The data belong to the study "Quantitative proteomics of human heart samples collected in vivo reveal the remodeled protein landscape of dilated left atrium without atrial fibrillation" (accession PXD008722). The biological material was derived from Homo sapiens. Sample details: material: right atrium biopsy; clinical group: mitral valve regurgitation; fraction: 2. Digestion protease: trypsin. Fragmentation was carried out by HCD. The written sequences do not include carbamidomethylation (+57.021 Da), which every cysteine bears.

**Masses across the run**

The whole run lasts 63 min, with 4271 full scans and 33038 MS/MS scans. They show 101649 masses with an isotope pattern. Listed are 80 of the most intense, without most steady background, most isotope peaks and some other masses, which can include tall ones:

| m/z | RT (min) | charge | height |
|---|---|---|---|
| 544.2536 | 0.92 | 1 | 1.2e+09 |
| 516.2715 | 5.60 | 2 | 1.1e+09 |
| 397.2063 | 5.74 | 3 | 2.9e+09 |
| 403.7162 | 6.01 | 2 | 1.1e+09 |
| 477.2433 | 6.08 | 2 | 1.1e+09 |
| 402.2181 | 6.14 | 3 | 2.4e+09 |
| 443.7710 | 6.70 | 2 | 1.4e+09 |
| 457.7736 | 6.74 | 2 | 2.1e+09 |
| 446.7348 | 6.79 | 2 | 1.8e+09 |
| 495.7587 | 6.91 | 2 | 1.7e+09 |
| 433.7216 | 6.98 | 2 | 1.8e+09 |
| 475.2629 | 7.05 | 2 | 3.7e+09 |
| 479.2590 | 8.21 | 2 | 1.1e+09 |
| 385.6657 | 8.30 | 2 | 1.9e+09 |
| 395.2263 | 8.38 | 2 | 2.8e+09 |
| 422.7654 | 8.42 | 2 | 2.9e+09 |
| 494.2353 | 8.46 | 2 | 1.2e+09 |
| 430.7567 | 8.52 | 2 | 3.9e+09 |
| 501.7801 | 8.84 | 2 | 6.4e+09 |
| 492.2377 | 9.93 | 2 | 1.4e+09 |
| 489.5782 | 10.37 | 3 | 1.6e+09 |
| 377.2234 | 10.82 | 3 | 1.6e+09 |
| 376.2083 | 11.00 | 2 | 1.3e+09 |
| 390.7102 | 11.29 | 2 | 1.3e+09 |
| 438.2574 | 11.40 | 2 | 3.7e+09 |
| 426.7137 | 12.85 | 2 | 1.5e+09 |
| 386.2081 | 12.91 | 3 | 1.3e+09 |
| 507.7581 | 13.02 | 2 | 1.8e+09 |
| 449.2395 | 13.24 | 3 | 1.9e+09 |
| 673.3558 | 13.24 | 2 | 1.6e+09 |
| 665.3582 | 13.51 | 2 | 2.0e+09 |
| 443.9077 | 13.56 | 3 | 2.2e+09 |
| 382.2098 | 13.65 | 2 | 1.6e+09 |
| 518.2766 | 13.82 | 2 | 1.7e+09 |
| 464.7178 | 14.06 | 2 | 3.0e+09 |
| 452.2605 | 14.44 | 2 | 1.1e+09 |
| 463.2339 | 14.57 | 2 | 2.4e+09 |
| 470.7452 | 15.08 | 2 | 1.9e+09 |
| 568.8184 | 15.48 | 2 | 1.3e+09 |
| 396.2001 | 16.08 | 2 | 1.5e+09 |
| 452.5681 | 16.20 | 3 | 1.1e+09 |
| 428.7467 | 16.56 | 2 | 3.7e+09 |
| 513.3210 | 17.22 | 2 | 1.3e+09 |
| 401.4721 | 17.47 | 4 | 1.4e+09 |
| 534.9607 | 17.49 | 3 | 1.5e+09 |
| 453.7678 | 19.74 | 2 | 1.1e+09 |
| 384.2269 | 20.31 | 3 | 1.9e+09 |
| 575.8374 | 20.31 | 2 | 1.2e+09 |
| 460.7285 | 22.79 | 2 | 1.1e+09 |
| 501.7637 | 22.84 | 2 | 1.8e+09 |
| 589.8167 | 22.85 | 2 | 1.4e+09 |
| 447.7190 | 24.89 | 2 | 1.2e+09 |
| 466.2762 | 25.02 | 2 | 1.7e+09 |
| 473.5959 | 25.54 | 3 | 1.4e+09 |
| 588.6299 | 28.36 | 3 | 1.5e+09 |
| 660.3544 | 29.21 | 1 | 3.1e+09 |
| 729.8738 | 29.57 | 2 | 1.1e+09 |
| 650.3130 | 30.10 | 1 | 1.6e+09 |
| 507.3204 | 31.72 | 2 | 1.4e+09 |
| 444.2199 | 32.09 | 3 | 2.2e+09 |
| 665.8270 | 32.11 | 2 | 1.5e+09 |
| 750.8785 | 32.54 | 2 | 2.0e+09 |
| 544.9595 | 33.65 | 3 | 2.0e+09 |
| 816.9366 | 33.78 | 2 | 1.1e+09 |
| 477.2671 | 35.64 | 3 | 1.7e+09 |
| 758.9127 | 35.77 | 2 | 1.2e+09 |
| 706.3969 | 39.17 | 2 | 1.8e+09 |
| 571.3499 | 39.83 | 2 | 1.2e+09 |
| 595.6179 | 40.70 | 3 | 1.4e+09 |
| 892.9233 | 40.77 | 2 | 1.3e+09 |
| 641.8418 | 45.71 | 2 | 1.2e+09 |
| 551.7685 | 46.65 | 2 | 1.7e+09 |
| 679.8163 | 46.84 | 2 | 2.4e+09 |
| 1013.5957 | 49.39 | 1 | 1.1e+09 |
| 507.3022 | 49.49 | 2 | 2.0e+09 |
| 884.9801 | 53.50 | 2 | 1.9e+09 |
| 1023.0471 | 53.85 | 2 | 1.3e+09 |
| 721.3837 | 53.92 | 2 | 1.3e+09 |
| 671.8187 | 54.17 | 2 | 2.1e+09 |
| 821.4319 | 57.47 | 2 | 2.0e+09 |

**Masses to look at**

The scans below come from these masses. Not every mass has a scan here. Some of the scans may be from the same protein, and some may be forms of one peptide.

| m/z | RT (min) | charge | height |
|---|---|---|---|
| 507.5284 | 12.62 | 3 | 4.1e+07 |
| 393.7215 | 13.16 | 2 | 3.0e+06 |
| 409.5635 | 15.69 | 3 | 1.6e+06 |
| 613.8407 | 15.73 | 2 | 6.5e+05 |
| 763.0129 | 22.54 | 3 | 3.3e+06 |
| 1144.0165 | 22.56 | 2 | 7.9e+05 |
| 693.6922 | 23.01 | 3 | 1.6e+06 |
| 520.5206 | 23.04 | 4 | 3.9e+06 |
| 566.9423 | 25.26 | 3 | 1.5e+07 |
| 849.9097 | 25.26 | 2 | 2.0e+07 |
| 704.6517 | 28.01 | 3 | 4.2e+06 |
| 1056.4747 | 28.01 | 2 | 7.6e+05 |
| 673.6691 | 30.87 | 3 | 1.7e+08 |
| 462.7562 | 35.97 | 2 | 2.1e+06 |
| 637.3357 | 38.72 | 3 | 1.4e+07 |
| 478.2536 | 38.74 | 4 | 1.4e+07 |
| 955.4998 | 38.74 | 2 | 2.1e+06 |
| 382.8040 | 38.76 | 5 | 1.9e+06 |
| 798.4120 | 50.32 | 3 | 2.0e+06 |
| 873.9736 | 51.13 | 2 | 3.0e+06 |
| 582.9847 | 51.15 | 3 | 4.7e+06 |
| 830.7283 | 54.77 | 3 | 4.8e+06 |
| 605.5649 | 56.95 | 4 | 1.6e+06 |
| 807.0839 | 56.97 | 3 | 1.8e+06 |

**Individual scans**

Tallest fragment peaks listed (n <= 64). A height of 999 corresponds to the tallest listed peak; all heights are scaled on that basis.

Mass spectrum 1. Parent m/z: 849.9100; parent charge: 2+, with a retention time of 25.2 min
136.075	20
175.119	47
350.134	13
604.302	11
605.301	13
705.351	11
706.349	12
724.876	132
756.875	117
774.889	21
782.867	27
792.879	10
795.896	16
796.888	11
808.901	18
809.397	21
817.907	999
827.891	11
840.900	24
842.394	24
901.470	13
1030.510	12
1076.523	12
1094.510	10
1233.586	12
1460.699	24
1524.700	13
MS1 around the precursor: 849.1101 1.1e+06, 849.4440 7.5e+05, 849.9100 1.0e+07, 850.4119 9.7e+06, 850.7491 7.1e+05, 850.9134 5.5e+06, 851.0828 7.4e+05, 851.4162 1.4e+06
Identified fragments:
m/z 136.075: immonium Y
m/z 175.119: y1
m/z 350.134: b3
m/z 604.302: y5
m/z 605.301: b5
m/z 705.351: y6
m/z 724.876: y12-CH4SO^2
m/z 756.875: y12^2
m/z 817.907: precursor-CH4SO^2
m/z 840.900: precursor-H2O^2
m/z 901.470: y8-CH4SO
m/z 1030.510: y9-CH4SO
m/z 1094.510: y9
m/z 1233.586: y10-NH3
m/z 1460.699: b13-CH4SO
m/z 1524.700: b13
Ranked matches:
* ADYVREM[Oxidation]LTTQAER, 90%

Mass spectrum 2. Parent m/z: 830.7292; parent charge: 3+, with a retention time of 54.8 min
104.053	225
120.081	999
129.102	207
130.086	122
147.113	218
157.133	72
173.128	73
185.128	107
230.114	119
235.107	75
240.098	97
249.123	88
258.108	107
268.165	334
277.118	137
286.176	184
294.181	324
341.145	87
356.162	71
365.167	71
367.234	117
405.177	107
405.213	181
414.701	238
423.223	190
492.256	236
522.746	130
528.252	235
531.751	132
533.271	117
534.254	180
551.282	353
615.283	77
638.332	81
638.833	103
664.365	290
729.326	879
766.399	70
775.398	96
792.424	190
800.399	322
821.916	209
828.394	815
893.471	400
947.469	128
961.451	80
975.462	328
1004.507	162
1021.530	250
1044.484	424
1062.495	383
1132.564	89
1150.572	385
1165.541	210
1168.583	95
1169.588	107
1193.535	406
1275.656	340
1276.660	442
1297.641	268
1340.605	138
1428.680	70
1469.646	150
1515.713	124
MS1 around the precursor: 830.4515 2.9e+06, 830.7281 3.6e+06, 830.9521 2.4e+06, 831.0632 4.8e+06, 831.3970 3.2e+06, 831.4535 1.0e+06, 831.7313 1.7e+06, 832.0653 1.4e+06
Identified fragments:
m/z 104.053: immonium M
m/z 120.081: immonium F
m/z 129.102: y1-H2O
m/z 130.086: y1-NH3
m/z 147.113: y1
m/z 230.114: internal QT
m/z 235.107: internal FS
m/z 240.098: internal EQ-H2O
m/z 249.123: internal FE-CO
m/z 258.108: internal EQ
m/z 277.118: internal FE
m/z 294.181: y2
m/z 356.162: b8-H2O^2
m/z 365.167: b8^2
m/z 405.177: internal FEQ
m/z 405.213: y3-H2O
m/z 414.701: b9^2
m/z 423.223: y3
m/z 522.746: b11-H2O^2
m/z 528.252: b6
m/z 531.751: b11^2
m/z 533.271: y4-H2O
m/z 534.254: y4-NH3
m/z 551.282: y4
m/z 615.283: b7
m/z 664.365: y5
m/z 729.326: b8
m/z 775.398: y6-NH3
m/z 792.424: y6
m/z 800.399: a9
m/z 828.394: b9
m/z 893.471: y7
m/z 947.469: a10
m/z 961.451: b18-H2O^2
m/z 975.462: b10
m/z 1004.507: y8-NH3
m/z 1021.530: y8
m/z 1044.484: b11-H2O
m/z 1062.495: b11
m/z 1132.564: y9-H2O
m/z 1150.572: y9
m/z 1165.541: a12
m/z 1193.535: b12
m/z 1297.641: y10
m/z 1340.605: b13
m/z 1428.680: y11
m/z 1469.646: b14
m/z 1515.713: y12
Ranked matches:
* RAGGAN[Deamidated]SNVFSMFEQTQIQEFK, 90%

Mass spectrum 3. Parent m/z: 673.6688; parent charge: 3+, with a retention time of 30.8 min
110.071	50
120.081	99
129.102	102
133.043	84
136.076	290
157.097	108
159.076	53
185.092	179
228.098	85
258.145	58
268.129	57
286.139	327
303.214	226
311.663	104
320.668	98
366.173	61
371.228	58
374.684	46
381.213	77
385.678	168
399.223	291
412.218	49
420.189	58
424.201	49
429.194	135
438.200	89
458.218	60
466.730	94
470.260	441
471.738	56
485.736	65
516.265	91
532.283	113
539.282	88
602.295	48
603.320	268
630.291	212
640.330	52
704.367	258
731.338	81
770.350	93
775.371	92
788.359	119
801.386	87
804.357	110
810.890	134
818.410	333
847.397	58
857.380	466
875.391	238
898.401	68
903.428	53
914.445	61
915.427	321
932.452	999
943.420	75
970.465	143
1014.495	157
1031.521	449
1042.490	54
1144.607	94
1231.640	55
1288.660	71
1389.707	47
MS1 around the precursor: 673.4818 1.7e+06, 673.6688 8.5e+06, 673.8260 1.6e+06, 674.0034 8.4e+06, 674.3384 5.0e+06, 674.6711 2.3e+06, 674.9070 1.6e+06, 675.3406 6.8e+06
Identified fragments:
m/z 311.663: b8-H2O^2
m/z 320.668: b8^2
m/z 366.173: y7^2
m/z 385.678: y8-H2O^2
m/z 602.295: y6
m/z 640.330: b8
m/z 731.338: y7
m/z 770.350: y8-H2O
m/z 788.359: y8
Ranked matches:
* GGVGSKGPQGPPGPGGEAGNQGR with an M+1 precursor, 50%

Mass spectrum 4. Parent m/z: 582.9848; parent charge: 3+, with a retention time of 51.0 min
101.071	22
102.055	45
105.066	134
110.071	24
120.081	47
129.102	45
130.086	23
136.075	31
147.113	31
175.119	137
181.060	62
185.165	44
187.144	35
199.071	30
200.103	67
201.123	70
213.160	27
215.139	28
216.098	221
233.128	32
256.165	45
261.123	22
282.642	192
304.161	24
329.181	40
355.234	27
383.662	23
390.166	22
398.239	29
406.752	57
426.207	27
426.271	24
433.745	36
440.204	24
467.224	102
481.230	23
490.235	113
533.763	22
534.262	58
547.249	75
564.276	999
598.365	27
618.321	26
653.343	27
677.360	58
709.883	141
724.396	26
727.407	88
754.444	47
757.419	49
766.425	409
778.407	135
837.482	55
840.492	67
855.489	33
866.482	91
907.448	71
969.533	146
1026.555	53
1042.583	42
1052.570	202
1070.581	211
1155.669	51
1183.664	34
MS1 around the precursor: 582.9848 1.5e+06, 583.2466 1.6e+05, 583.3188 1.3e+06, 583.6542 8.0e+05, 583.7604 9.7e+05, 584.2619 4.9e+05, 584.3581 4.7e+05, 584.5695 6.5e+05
Identified fragments:
m/z 101.071: immonium Q
m/z 102.055: immonium E
m/z 136.075: immonium Y
m/z 175.119: y1
m/z 187.144: internal TI-CO
m/z 199.071: b2-NH3
m/z 215.139: internal TI
m/z 216.098: b2
m/z 233.128: internal PY-CO
m/z 261.123: internal PY
m/z 282.642: y4^2
m/z 304.161: y2
m/z 329.181: b3
m/z 355.234: internal QLL
m/z 390.166: internal PYE
m/z 467.224: y3
m/z 547.249: y4-NH3
m/z 564.276: y4
m/z 598.365: b5
m/z 653.343: y10^2
m/z 677.360: y5
m/z 709.883: y11^2
m/z 727.407: b6
m/z 757.419: y12-H2O^2
m/z 766.425: y12^2
m/z 778.407: y6
m/z 840.492: b7
m/z 907.448: y7
m/z 969.533: b8
m/z 1042.583: a9
m/z 1052.570: b9-H2O
m/z 1070.581: b9
m/z 1155.669: a10
m/z 1183.664: b10
Ranked matches:
* SQLLREIETIPYER, 99%

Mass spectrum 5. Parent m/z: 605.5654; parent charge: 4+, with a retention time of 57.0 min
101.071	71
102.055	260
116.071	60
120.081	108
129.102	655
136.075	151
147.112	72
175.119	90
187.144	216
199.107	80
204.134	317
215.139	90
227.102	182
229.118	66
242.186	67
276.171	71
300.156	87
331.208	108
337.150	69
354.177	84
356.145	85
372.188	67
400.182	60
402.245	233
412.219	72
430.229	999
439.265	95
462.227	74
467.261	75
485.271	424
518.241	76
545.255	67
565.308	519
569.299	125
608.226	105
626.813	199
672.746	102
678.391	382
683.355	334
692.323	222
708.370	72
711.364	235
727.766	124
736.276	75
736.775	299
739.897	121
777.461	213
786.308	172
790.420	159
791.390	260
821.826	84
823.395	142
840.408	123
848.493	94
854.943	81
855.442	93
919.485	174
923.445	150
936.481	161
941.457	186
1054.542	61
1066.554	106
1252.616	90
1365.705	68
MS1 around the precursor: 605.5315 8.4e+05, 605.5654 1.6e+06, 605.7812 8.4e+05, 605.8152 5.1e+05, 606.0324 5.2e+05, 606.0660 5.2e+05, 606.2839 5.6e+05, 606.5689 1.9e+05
Identified fragments:
m/z 102.055: immonium E
m/z 120.081: immonium F
m/z 129.102: y1-H2O
m/z 147.112: y1
m/z 187.144: internal TI-CO
m/z 199.107: internal PE-CO
m/z 204.134: y2
m/z 215.139: internal TI
m/z 227.102: internal PE
m/z 229.118: internal LN[Deamidated]
m/z 242.186: b2
m/z 276.171: internal FK
m/z 300.156: internal LN[Deamidated]A
m/z 356.145: internal PEE
m/z 372.188: internal KGAD
m/z 412.219: y4-H2O
m/z 430.229: y4
m/z 462.227: b9-H2O^2
m/z 467.261: b5-H2O
m/z 485.271: b5
m/z 545.255: y5
m/z 569.299: y10^2
m/z 626.813: y11^2
m/z 683.355: y12^2
m/z 692.323: y6
m/z 711.364: b7
m/z 739.897: y13^2
m/z 790.420: y14^2
m/z 791.390: y7
m/z 840.408: b8
m/z 854.943: y15^2
m/z 855.442: y15^2 M+1
m/z 919.485: y8
m/z 923.445: b9-H2O
m/z 941.457: b9
m/z 1054.542: b10
m/z 1066.554: y9
m/z 1252.616: y11
m/z 1365.705: y12
Ranked matches:
* LKGADPEETILN[Deamidated]AFKVFDPEGK, 99%

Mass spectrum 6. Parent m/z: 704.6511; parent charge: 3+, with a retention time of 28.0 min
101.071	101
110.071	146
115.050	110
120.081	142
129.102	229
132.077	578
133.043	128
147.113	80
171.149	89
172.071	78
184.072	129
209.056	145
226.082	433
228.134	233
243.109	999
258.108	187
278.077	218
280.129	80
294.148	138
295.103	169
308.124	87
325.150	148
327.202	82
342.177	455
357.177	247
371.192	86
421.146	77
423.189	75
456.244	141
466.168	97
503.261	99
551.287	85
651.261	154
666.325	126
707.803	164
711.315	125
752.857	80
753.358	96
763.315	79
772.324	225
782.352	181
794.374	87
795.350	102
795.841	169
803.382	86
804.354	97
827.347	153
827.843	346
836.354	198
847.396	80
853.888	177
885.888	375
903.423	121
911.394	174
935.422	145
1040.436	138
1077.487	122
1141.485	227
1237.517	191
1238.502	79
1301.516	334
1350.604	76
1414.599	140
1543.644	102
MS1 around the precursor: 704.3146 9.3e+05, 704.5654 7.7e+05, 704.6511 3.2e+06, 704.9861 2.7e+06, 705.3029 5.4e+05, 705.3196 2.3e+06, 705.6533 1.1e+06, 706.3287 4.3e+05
Identified fragments:
m/z 101.071: immonium Q
m/z 129.102: y1-H2O
m/z 133.043: immonium C(cam)
m/z 147.113: y1
m/z 226.082: b2-NH3
m/z 228.134: internal QV
m/z 243.109: b2
m/z 258.108: internal QE
m/z 294.148: y2
m/z 325.150: b3-NH3
m/z 327.202: internal QVV
m/z 342.177: b3
m/z 357.177: internal VQE
m/z 371.192: internal QEI
m/z 423.189: y3
m/z 456.244: internal VVQE
m/z 551.287: y4
m/z 651.261: y10^2
m/z 707.803: y11^2
m/z 711.315: y5
m/z 763.315: y12-H2O^2
m/z 772.324: y12^2
m/z 782.352: y6
m/z 804.354: y13-CH4SO^2
m/z 827.347: y13-H2O^2
m/z 827.843: y13-NH3^2
m/z 836.354: y13^2
m/z 847.396: y7-CH4SO
m/z 853.888: y14-CH4SO^2
m/z 885.888: y14^2
m/z 903.423: y15-CH4SO^2
m/z 911.394: y7
m/z 935.422: y15^2
m/z 1040.436: y8
m/z 1077.487: y9-CH4SO
m/z 1141.485: y9
m/z 1237.517: y10-CH4SO
m/z 1301.516: y10
m/z 1350.604: y11-CH4SO
m/z 1414.599: y11
m/z 1543.644: y12
Ranked matches:
* NQVVQEICTEEACKEM[Oxidation]K, 99%

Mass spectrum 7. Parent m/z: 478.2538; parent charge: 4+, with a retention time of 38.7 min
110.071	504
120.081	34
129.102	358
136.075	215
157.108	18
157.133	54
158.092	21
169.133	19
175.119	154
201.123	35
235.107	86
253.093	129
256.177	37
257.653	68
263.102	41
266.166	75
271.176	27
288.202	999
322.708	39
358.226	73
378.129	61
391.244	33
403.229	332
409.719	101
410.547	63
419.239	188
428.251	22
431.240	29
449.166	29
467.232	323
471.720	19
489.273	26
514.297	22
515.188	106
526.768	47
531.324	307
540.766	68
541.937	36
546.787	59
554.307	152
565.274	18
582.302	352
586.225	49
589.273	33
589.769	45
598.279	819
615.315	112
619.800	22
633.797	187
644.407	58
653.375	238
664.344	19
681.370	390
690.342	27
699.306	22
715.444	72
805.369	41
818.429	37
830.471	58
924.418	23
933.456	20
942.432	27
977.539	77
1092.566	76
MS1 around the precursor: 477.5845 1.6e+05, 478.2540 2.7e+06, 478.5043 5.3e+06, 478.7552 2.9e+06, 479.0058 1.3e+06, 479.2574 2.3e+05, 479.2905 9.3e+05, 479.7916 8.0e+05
Identified fragments:
m/z 110.071: immonium H
m/z 120.081: b2-NH3^2
m/z 136.075: immonium Y
m/z 157.108: y1-H2O
m/z 158.092: y1-NH3
m/z 175.119: y1
m/z 235.107: internal DF-CO
m/z 253.093: internal HD
m/z 256.177: b2
m/z 257.653: y4-NH3^2
m/z 263.102: internal DF
m/z 266.166: y4^2
m/z 271.176: y2-NH3
m/z 288.202: y2
m/z 322.708: y5^2
m/z 358.226: y6^2
m/z 378.129: internal DFD
m/z 391.244: a3
m/z 403.229: y3
m/z 409.719: b6^2
m/z 410.547: y10^3
m/z 419.239: b3
m/z 428.251: internal DALK
m/z 449.166: internal DFDA
m/z 467.232: b7^2
m/z 489.273: y8^2
m/z 514.297: y4-NH3
m/z 515.188: internal HDFD
m/z 531.324: y4
m/z 540.766: b8^2
m/z 546.787: y9^2
m/z 554.307: a4
m/z 565.274: b4-NH3
m/z 582.302: b4
m/z 589.273: b9-H2O^2
m/z 589.769: b9-NH3^2
m/z 598.279: b9^2
m/z 615.315: y10^2
m/z 633.797: b10^2
m/z 644.407: y5
m/z 653.375: a5
m/z 664.344: b5-NH3
m/z 681.370: b5
m/z 690.342: b11^2
m/z 715.444: y6
m/z 818.429: b6
m/z 830.471: y7
m/z 933.456: b7
m/z 977.539: y8
m/z 1092.566: y9
Ranked matches:
* RVYYVHDFDALKDIR, 99%

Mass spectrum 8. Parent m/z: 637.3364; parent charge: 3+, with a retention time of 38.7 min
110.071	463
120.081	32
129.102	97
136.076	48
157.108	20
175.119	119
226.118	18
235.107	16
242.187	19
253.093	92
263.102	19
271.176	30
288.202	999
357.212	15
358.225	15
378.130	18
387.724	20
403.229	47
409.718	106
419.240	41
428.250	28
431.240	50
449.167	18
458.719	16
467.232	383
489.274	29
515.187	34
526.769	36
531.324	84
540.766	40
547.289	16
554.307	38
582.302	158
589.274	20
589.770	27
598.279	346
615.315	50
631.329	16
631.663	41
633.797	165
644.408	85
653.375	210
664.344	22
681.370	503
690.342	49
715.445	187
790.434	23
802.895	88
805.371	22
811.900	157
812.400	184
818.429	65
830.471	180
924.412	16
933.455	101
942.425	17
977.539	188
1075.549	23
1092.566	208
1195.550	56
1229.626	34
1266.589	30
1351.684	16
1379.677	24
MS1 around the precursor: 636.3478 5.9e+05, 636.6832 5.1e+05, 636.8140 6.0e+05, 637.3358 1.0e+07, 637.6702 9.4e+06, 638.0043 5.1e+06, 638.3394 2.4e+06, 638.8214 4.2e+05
The same neutral mass as scan 7, at another charge and at about the same time. The peaks in common include scan 7's y5, y6, y6^2, y7, y8, y8^2, y9 and y10^2.
Identified fragments:
m/z 110.071: immonium H
m/z 120.081: b2-NH3^2
m/z 136.076: immonium Y
m/z 157.108: y1-H2O
m/z 175.119: y1
m/z 235.107: internal DF-CO
m/z 242.187: internal LK
m/z 253.093: internal HD
m/z 263.102: internal DF
m/z 271.176: y2-NH3
m/z 288.202: y2
m/z 357.212: internal LKD
m/z 358.225: y6^2
m/z 378.130: internal DFD
m/z 403.229: y3
m/z 409.718: b6^2
m/z 419.240: b3
m/z 428.250: internal DALK
m/z 449.167: internal DFDA
m/z 458.719: b7-NH3^2
m/z 467.232: b7^2
m/z 489.274: y8^2
m/z 515.187: internal HDFD
m/z 531.324: y4
m/z 540.766: b8^2
m/z 554.307: a4
m/z 582.302: b4
m/z 589.274: b9-H2O^2
m/z 589.770: b9-NH3^2
m/z 598.279: b9^2
m/z 615.315: y10^2
m/z 631.329: precursor-H2O^3
m/z 631.663: precursor-NH3^3
m/z 633.797: b10^2
m/z 644.408: y5
m/z 653.375: a5
m/z 664.344: b5-NH3
m/z 681.370: b5
m/z 690.342: b11^2
m/z 715.445: y6
m/z 790.434: a6
m/z 802.895: b13-H2O^2
m/z 811.900: b13^2
m/z 812.400: b13^2 M+1
m/z 818.429: b6
m/z 830.471: y7
m/z 933.455: b7
m/z 977.539: y8
m/z 1075.549: y9-NH3
m/z 1092.566: y9
m/z 1195.550: b9
m/z 1229.626: y10
m/z 1266.589: b10
m/z 1351.684: a11
m/z 1379.677: b11
Ranked matches:
* RVYYVHDFDALKDIR, 99%

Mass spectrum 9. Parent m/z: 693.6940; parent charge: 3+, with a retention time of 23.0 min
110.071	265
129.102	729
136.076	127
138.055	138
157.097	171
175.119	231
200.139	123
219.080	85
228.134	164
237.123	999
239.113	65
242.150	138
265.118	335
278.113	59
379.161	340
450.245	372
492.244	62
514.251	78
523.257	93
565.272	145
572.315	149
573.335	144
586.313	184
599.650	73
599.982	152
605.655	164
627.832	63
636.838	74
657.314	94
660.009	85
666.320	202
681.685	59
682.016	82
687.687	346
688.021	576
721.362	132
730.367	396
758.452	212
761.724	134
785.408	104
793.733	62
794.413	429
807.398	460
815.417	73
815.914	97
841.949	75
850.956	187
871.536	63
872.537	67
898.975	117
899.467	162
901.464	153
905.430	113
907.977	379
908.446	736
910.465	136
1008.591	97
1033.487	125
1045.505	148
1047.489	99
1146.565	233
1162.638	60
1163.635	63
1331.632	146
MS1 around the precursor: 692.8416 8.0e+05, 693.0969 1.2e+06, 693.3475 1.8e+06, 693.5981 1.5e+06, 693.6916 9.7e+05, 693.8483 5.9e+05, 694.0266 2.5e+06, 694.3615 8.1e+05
Identified fragments:
m/z 110.071: immonium H
m/z 136.076: immonium Y
m/z 175.119: y1
m/z 200.139: internal NL-CO
m/z 228.134: internal NL
m/z 237.123: a2
m/z 239.113: internal TH
m/z 265.118: b2
m/z 278.113: internal YN
m/z 379.161: b3
m/z 450.245: y3
m/z 492.244: b4
m/z 514.251: y8-H2O^2
m/z 523.257: y8^2
m/z 565.272: y4
m/z 586.313: b10^2
m/z 605.655: y15^3
m/z 627.832: b11-H2O^2
m/z 636.838: b11^2
m/z 657.314: y11-H2O^2
m/z 660.009: y16^3
m/z 666.320: y11^2
m/z 687.687: precursor-H2O^3
m/z 688.021: precursor-NH3^3
m/z 721.362: y12-H2O^2
m/z 730.367: y12^2
m/z 785.408: y13-H2O^2
m/z 794.413: y13^2
m/z 807.398: y6
m/z 815.417: b14^2
m/z 815.914: b14^2 M+1
m/z 841.949: y14-H2O^2
m/z 850.956: y14^2
m/z 898.975: y15-H2O^2
m/z 899.467: y15-NH3^2
m/z 907.977: y15^2
m/z 908.446: y7
m/z 1045.505: y8
m/z 1331.632: y11
Ranked matches:
* TYNLKKGQTHTLEDFQR, 99%

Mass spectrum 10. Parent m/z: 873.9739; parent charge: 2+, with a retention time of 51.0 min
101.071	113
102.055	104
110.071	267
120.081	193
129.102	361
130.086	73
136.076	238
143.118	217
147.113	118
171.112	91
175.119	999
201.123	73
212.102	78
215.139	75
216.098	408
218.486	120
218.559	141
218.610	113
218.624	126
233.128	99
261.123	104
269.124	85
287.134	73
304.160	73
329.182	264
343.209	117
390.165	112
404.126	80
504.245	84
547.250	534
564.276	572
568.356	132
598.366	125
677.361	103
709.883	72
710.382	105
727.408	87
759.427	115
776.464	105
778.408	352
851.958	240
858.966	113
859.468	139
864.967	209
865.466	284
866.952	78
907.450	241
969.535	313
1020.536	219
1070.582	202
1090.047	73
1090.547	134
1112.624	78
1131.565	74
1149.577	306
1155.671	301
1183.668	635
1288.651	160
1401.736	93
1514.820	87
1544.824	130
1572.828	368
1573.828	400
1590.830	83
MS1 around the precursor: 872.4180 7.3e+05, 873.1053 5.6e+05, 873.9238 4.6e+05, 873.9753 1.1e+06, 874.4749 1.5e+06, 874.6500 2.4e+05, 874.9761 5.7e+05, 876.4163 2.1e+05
The same neutral mass as scan 4, in a different charge state and at about the same time. The peaks in common include scan 4's b10, y1, y2, y4, y5, y6, y7 and y11^2.
Identified fragments:
m/z 101.071: immonium Q
m/z 102.055: immonium E
m/z 136.076: immonium Y
m/z 175.119: y1
m/z 215.139: internal TI
m/z 216.098: b2
m/z 233.128: internal PY-CO
m/z 261.123: internal PY
m/z 287.134: y2-NH3
m/z 304.160: y2
m/z 329.182: b3
m/z 390.165: internal PYE
m/z 547.250: y4-NH3
m/z 564.276: y4
m/z 598.366: b5
m/z 677.361: y5
m/z 709.883: y11^2
m/z 710.382: b6-NH3
m/z 727.408: b6
m/z 778.408: y6
m/z 864.967: precursor-H2O^2
m/z 865.466: precursor-NH3^2
m/z 907.450: y7
m/z 969.535: b8
m/z 1020.536: y8
m/z 1070.582: b9
m/z 1131.565: y9-H2O
m/z 1149.577: y9
m/z 1155.671: a10
m/z 1183.668: b10
m/z 1288.651: y10-NH3
m/z 1401.736: y11-NH3
m/z 1514.820: y12-NH3
m/z 1544.824: a13
m/z 1572.828: b13
m/z 1573.828: b13 M+1
Ranked matches:
* SQLLREIETIPYER, 99%

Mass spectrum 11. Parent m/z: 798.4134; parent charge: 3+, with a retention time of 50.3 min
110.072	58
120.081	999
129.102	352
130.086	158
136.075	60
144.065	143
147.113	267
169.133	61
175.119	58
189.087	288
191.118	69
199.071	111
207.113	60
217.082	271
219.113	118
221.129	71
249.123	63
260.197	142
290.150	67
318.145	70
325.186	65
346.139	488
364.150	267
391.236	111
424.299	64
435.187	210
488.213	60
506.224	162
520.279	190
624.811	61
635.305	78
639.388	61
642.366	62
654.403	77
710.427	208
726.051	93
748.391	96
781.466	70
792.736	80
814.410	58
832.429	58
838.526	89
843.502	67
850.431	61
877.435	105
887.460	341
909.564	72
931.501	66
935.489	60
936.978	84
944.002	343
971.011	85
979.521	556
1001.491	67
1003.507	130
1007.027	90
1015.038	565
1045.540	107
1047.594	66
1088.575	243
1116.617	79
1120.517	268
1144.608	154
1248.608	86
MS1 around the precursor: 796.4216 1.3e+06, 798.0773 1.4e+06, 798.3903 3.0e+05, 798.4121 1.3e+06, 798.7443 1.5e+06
Identified fragments:
m/z 120.081: immonium F
m/z 129.102: y1-H2O
m/z 130.086: y1-NH3
m/z 147.113: y1
m/z 189.087: a2
m/z 191.118: internal FA-CO
m/z 199.071: b2-H2O
m/z 217.082: b2
m/z 219.113: internal FA
m/z 221.129: internal TF-CO
m/z 249.123: internal TF
m/z 260.197: y2
m/z 290.150: internal FAA
m/z 346.139: b3-H2O
m/z 364.150: b3
m/z 391.236: y3
m/z 435.187: b4
m/z 488.213: b5-H2O
m/z 506.224: b5
m/z 520.279: y4
m/z 624.811: y10^2
m/z 635.305: y5
m/z 726.051: y19^3
m/z 748.391: y6
m/z 832.429: b8
m/z 850.431: y14-NH3^2
m/z 877.435: y7
m/z 887.460: y15^2
m/z 931.501: b9
m/z 935.489: y16-NH3^2
m/z 936.978: b17^2
m/z 944.002: y16^2
m/z 971.011: y17-NH3^2
m/z 979.521: y17^2
m/z 1001.491: b18^2
m/z 1015.038: y18^2
m/z 1045.540: b10
m/z 1088.575: y19^2
m/z 1116.617: a11
m/z 1120.517: y9
m/z 1144.608: b11
m/z 1248.608: y10
Ranked matches:
* DTFAALGRVNVKNEEIDEMIK with an M+1 precursor, 99%

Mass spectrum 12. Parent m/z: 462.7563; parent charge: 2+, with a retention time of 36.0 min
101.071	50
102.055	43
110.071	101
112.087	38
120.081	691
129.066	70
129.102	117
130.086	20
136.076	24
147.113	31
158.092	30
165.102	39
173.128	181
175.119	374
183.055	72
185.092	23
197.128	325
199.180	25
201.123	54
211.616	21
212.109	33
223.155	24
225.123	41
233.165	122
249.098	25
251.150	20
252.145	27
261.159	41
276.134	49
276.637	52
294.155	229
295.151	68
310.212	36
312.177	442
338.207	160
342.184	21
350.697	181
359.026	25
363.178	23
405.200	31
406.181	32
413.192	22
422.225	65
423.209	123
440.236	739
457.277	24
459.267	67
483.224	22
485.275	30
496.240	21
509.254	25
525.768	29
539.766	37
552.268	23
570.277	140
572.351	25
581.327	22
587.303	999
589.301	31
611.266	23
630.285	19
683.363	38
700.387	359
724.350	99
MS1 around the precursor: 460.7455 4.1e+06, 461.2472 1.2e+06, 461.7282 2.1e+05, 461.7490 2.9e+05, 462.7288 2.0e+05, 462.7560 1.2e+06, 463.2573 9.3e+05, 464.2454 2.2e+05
Identified fragments:
m/z 101.071: immonium Q
m/z 110.071: immonium H
m/z 112.087: immonium R-NH3
m/z 120.081: immonium F
m/z 158.092: y1-NH3
m/z 175.119: y1
m/z 197.128: a2
m/z 225.123: b2
m/z 233.165: internal LF-CO
m/z 261.159: internal LF
m/z 276.134: internal FQ
m/z 294.155: y4^2
m/z 295.151: y2-NH3
m/z 310.212: a3
m/z 312.177: y2
m/z 338.207: b3
m/z 342.184: y5-NH3^2
m/z 350.697: y5^2
m/z 413.192: internal FQH
m/z 422.225: y3-H2O
m/z 423.209: y3-NH3
m/z 440.236: y3
m/z 457.277: a4
m/z 485.275: b4
m/z 570.277: y4-NH3
m/z 587.303: y4
m/z 683.363: y5-NH3
m/z 700.387: y5
Ranked matches:
* [Gln->pyro-Glu]-QILFQHR, 99%

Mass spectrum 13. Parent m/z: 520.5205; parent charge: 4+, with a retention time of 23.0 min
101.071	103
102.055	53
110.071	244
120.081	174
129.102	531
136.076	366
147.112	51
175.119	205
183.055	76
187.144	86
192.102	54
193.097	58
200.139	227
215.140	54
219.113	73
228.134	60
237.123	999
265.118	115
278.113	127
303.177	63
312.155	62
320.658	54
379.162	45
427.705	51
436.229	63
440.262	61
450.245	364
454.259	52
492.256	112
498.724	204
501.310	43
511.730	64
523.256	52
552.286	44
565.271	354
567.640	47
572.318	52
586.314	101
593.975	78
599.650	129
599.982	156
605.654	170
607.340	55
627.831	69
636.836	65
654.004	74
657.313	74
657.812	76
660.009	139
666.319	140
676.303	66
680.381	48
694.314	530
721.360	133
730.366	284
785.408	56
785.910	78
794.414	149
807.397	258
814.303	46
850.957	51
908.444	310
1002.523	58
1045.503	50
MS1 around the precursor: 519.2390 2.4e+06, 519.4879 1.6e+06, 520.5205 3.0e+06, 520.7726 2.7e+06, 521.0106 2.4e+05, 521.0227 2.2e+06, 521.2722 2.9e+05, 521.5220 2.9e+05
Same neutral mass as scan 9, at another charge and at about the same time. The peaks in common include that scan's y8, y8^2, y11^2, y12^2, y13^2, y14^2, y15^3 and y16^3.
Identified fragments:
m/z 101.071: immonium Q
m/z 102.055: immonium E
m/z 110.071: immonium H
m/z 120.081: immonium F
m/z 136.076: immonium Y
m/z 175.119: y1
m/z 187.144: internal TL-CO
m/z 200.139: internal NL-CO
m/z 215.140: internal TL
m/z 228.134: internal NL
m/z 237.123: a2
m/z 265.118: b2
m/z 278.113: internal YN
m/z 303.177: y2
m/z 379.162: b3
m/z 450.245: y3
m/z 523.256: y8^2
m/z 565.271: y4
m/z 567.640: y14^3
m/z 586.314: b10^2
m/z 605.654: y15^3
m/z 627.831: b11-H2O^2
m/z 636.836: b11^2
m/z 657.313: y11-H2O^2
m/z 657.812: y11-NH3^2
m/z 660.009: y16^3
m/z 666.319: y11^2
m/z 676.303: y5-H2O
m/z 694.314: y5
m/z 721.360: y12-H2O^2
m/z 730.366: y12^2
m/z 785.408: y13-H2O^2
m/z 785.910: y13-H2O^2 M+1
m/z 794.414: y13^2
m/z 807.397: y6
m/z 850.957: y14^2
m/z 908.444: y7
m/z 1045.503: y8
Ranked matches:
* TYNLKKGQTHTLEDFQR, 99%

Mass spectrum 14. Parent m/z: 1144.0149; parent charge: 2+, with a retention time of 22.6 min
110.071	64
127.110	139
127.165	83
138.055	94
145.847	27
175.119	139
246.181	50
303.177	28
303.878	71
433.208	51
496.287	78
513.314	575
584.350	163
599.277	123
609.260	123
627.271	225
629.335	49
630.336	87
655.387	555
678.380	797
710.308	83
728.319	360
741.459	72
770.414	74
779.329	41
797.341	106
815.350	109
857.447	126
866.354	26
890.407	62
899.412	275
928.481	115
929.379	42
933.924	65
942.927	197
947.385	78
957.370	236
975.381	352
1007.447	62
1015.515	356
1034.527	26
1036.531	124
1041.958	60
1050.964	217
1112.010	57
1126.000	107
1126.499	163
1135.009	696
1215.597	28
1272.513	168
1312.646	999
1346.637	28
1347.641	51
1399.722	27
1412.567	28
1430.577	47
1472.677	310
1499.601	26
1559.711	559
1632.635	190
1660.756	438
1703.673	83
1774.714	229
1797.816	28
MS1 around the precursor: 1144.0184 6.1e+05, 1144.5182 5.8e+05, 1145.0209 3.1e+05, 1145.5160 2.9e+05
Identified fragments:
m/z 110.071: immonium H
m/z 175.119: y1
m/z 303.177: y2
m/z 496.287: y4-NH3
m/z 513.314: y4
m/z 584.350: y5
m/z 599.277: a6
m/z 609.260: b6-H2O
m/z 627.271: b6
m/z 655.387: y6
m/z 710.308: b7-H2O
m/z 728.319: b7
m/z 770.414: y7
m/z 797.341: b8-H2O
m/z 815.350: b8
m/z 857.447: y8
m/z 890.407: y17-H2O^2
m/z 899.412: y17^2
m/z 928.481: y9
m/z 933.924: y18-H2O^2
m/z 942.927: y18^2
m/z 947.385: a9
m/z 957.370: b9-H2O
m/z 975.381: b9
m/z 1007.447: y19^2
m/z 1015.515: y10
m/z 1041.958: y20-H2O^2
m/z 1050.964: y20^2
m/z 1135.009: precursor-H2O^2
m/z 1215.597: y12
m/z 1272.513: b12
m/z 1312.646: y13
m/z 1412.567: b14-H2O
m/z 1430.577: b14
m/z 1472.677: y14
m/z 1499.601: b15-H2O
m/z 1559.711: y15
m/z 1632.635: b16
m/z 1660.756: y16
m/z 1703.673: b17
m/z 1774.714: b18
m/z 1797.816: y17
Ranked matches:
* SVSESHTSCPAESASDAAPLQR, 99%

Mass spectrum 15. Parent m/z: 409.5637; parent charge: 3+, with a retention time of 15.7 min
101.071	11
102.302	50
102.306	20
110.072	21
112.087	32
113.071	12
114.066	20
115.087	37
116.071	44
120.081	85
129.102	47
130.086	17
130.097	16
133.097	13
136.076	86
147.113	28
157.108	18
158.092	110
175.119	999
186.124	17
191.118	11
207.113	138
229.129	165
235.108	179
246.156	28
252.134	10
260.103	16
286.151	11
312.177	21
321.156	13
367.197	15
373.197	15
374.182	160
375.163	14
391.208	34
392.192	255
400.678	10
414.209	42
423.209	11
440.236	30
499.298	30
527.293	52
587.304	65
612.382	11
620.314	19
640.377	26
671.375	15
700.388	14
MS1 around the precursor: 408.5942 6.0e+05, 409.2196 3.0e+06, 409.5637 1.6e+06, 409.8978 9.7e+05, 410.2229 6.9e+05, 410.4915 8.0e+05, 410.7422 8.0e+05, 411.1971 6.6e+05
Against scan 12, this peptide measures about 302.17 Da heavier. Shared peaks include scan 12's y1, y2, y3, y4 and y5. Moved by the same mass: scan 12's b2 to 527.293 (b4 here), b3 to 640.377 (b5 here).
Identified fragments:
m/z 101.071: immonium Q
m/z 110.072: immonium H
m/z 112.087: immonium R-NH3
m/z 120.081: immonium F
m/z 157.108: y1-H2O
m/z 158.092: y1-NH3
m/z 175.119: y1
m/z 286.151: b2
m/z 312.177: y2
m/z 414.209: b3
m/z 423.209: y3-NH3
m/z 440.236: y3
m/z 499.298: a4
m/z 527.293: b4
m/z 587.304: y4
m/z 612.382: a5
m/z 640.377: b5
m/z 700.388: y5
Ranked matches:
* ERQILFQHR, 99%

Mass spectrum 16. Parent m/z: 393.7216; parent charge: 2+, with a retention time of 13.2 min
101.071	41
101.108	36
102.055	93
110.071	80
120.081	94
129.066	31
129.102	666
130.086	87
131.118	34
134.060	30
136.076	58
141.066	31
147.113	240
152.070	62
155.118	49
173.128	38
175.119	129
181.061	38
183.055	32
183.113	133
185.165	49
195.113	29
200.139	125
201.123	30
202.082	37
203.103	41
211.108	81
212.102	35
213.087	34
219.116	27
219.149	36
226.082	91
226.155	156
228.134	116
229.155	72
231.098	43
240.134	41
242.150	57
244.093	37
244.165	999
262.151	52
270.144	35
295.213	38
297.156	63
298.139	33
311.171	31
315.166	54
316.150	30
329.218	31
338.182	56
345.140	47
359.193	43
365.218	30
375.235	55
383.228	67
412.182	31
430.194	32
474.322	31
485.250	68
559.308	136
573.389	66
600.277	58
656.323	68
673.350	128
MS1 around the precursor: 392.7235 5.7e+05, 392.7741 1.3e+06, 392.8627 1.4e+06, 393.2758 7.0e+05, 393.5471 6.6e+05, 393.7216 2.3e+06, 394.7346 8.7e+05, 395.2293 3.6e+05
Identified fragments:
m/z 101.108: immonium K
m/z 129.102: y1-H2O
m/z 130.086: y1-NH3
m/z 147.113: y1
m/z 173.128: internal SI-CO
m/z 183.113: internal SI-H2O
m/z 200.139: a2
m/z 201.123: internal SI
m/z 202.082: internal NS
m/z 211.108: b2-NH3
m/z 213.087: internal DP
m/z 226.155: y2-H2O
m/z 228.134: b2
m/z 244.165: y2
m/z 297.156: b3-H2O
m/z 298.139: b3-NH3
m/z 315.166: b3
m/z 316.150: internal SID
m/z 359.193: y3
m/z 430.194: internal NSID
m/z 559.308: y5
m/z 656.323: y6-NH3
m/z 673.350: y6
Ranked matches:
* LNSIDPK, 99%

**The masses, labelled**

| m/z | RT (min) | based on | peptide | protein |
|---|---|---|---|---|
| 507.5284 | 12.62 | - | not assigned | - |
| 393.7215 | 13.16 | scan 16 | LNSIDPK | COL6A6 |
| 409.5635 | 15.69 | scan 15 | ERQILFQHR | UFL1 |
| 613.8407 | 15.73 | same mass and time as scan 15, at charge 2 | ERQILFQHR | UFL1 |
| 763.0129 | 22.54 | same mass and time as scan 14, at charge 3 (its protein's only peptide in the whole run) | SVSESHTSCPAESASDAAPLQR | TBC1D22A (rests on one peptide) |
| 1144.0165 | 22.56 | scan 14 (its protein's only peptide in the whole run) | SVSESHTSCPAESASDAAPLQR | TBC1D22A (rests on one peptide) |
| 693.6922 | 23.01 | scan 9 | TYNLKKGQTHTLEDFQR | HSD17B10 |
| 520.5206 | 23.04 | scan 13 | TYNLKKGQTHTLEDFQR | HSD17B10 |
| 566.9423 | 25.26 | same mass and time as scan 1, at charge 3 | ADYVREM[Oxidation]LTTQAER | MYL2 |
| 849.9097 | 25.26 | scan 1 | ADYVREM[Oxidation]LTTQAER | MYL2 |
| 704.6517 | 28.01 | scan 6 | NQVVQEICTEEACKEM[Oxidation]K | COL6A6 |
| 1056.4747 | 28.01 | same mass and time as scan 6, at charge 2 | NQVVQEICTEEACKEM[Oxidation]K | COL6A6 |
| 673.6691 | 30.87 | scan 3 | GGVGSKGPQGPPGPGGEAGNQGR with an M+1 precursor (uncertain) | COL6A6, if the peptide is right |
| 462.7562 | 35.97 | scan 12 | [Gln->pyro-Glu]-QILFQHR | UFL1 |
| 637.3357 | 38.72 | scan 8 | RVYYVHDFDALKDIR | COL6A6 |
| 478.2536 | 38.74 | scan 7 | RVYYVHDFDALKDIR | COL6A6 |
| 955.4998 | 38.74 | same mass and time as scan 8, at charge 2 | RVYYVHDFDALKDIR | COL6A6 |
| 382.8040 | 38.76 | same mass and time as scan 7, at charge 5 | RVYYVHDFDALKDIR | COL6A6 |
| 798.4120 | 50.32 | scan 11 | DTFAALGRVNVKNEEIDEMIK with an M+1 precursor | MYL2 |
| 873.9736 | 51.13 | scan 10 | SQLLREIETIPYER | COL6A6 |
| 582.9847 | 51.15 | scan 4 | SQLLREIETIPYER | COL6A6 |
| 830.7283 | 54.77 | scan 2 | RAGGAN[Deamidated]SNVFSMFEQTQIQEFK | MYL2 |
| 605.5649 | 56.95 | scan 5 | LKGADPEETILN[Deamidated]AFKVFDPEGK | MYL2 |
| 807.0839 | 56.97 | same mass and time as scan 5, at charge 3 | LKGADPEETILN[Deamidated]AFKVFDPEGK | MYL2 |

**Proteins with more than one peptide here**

- Scans 1, 2, 5 and 11: 4 peptides of Myosin regulatory light chain 2, ventricular/cardiac muscle isoform (MYL2, P10916). These scans cover residues 9-30, 51-71, 90-111 and 116-129 of its 166 residues.
- Scans 4, 6, 7, 8, 10 and 16: 4 peptides of Collagen alpha-6(VI) chain (COL6A6, A6NMZ7). These scans cover residues 589-620, 1822-1835 and 2185-2191 of its 2263 residues. Scan 3 may belong here too.
- Scans 12 and 15: 2 peptides of E3 UFM1-protein ligase 1 (UFL1, O94874). These scans cover residues 661-669 of its 794 residues.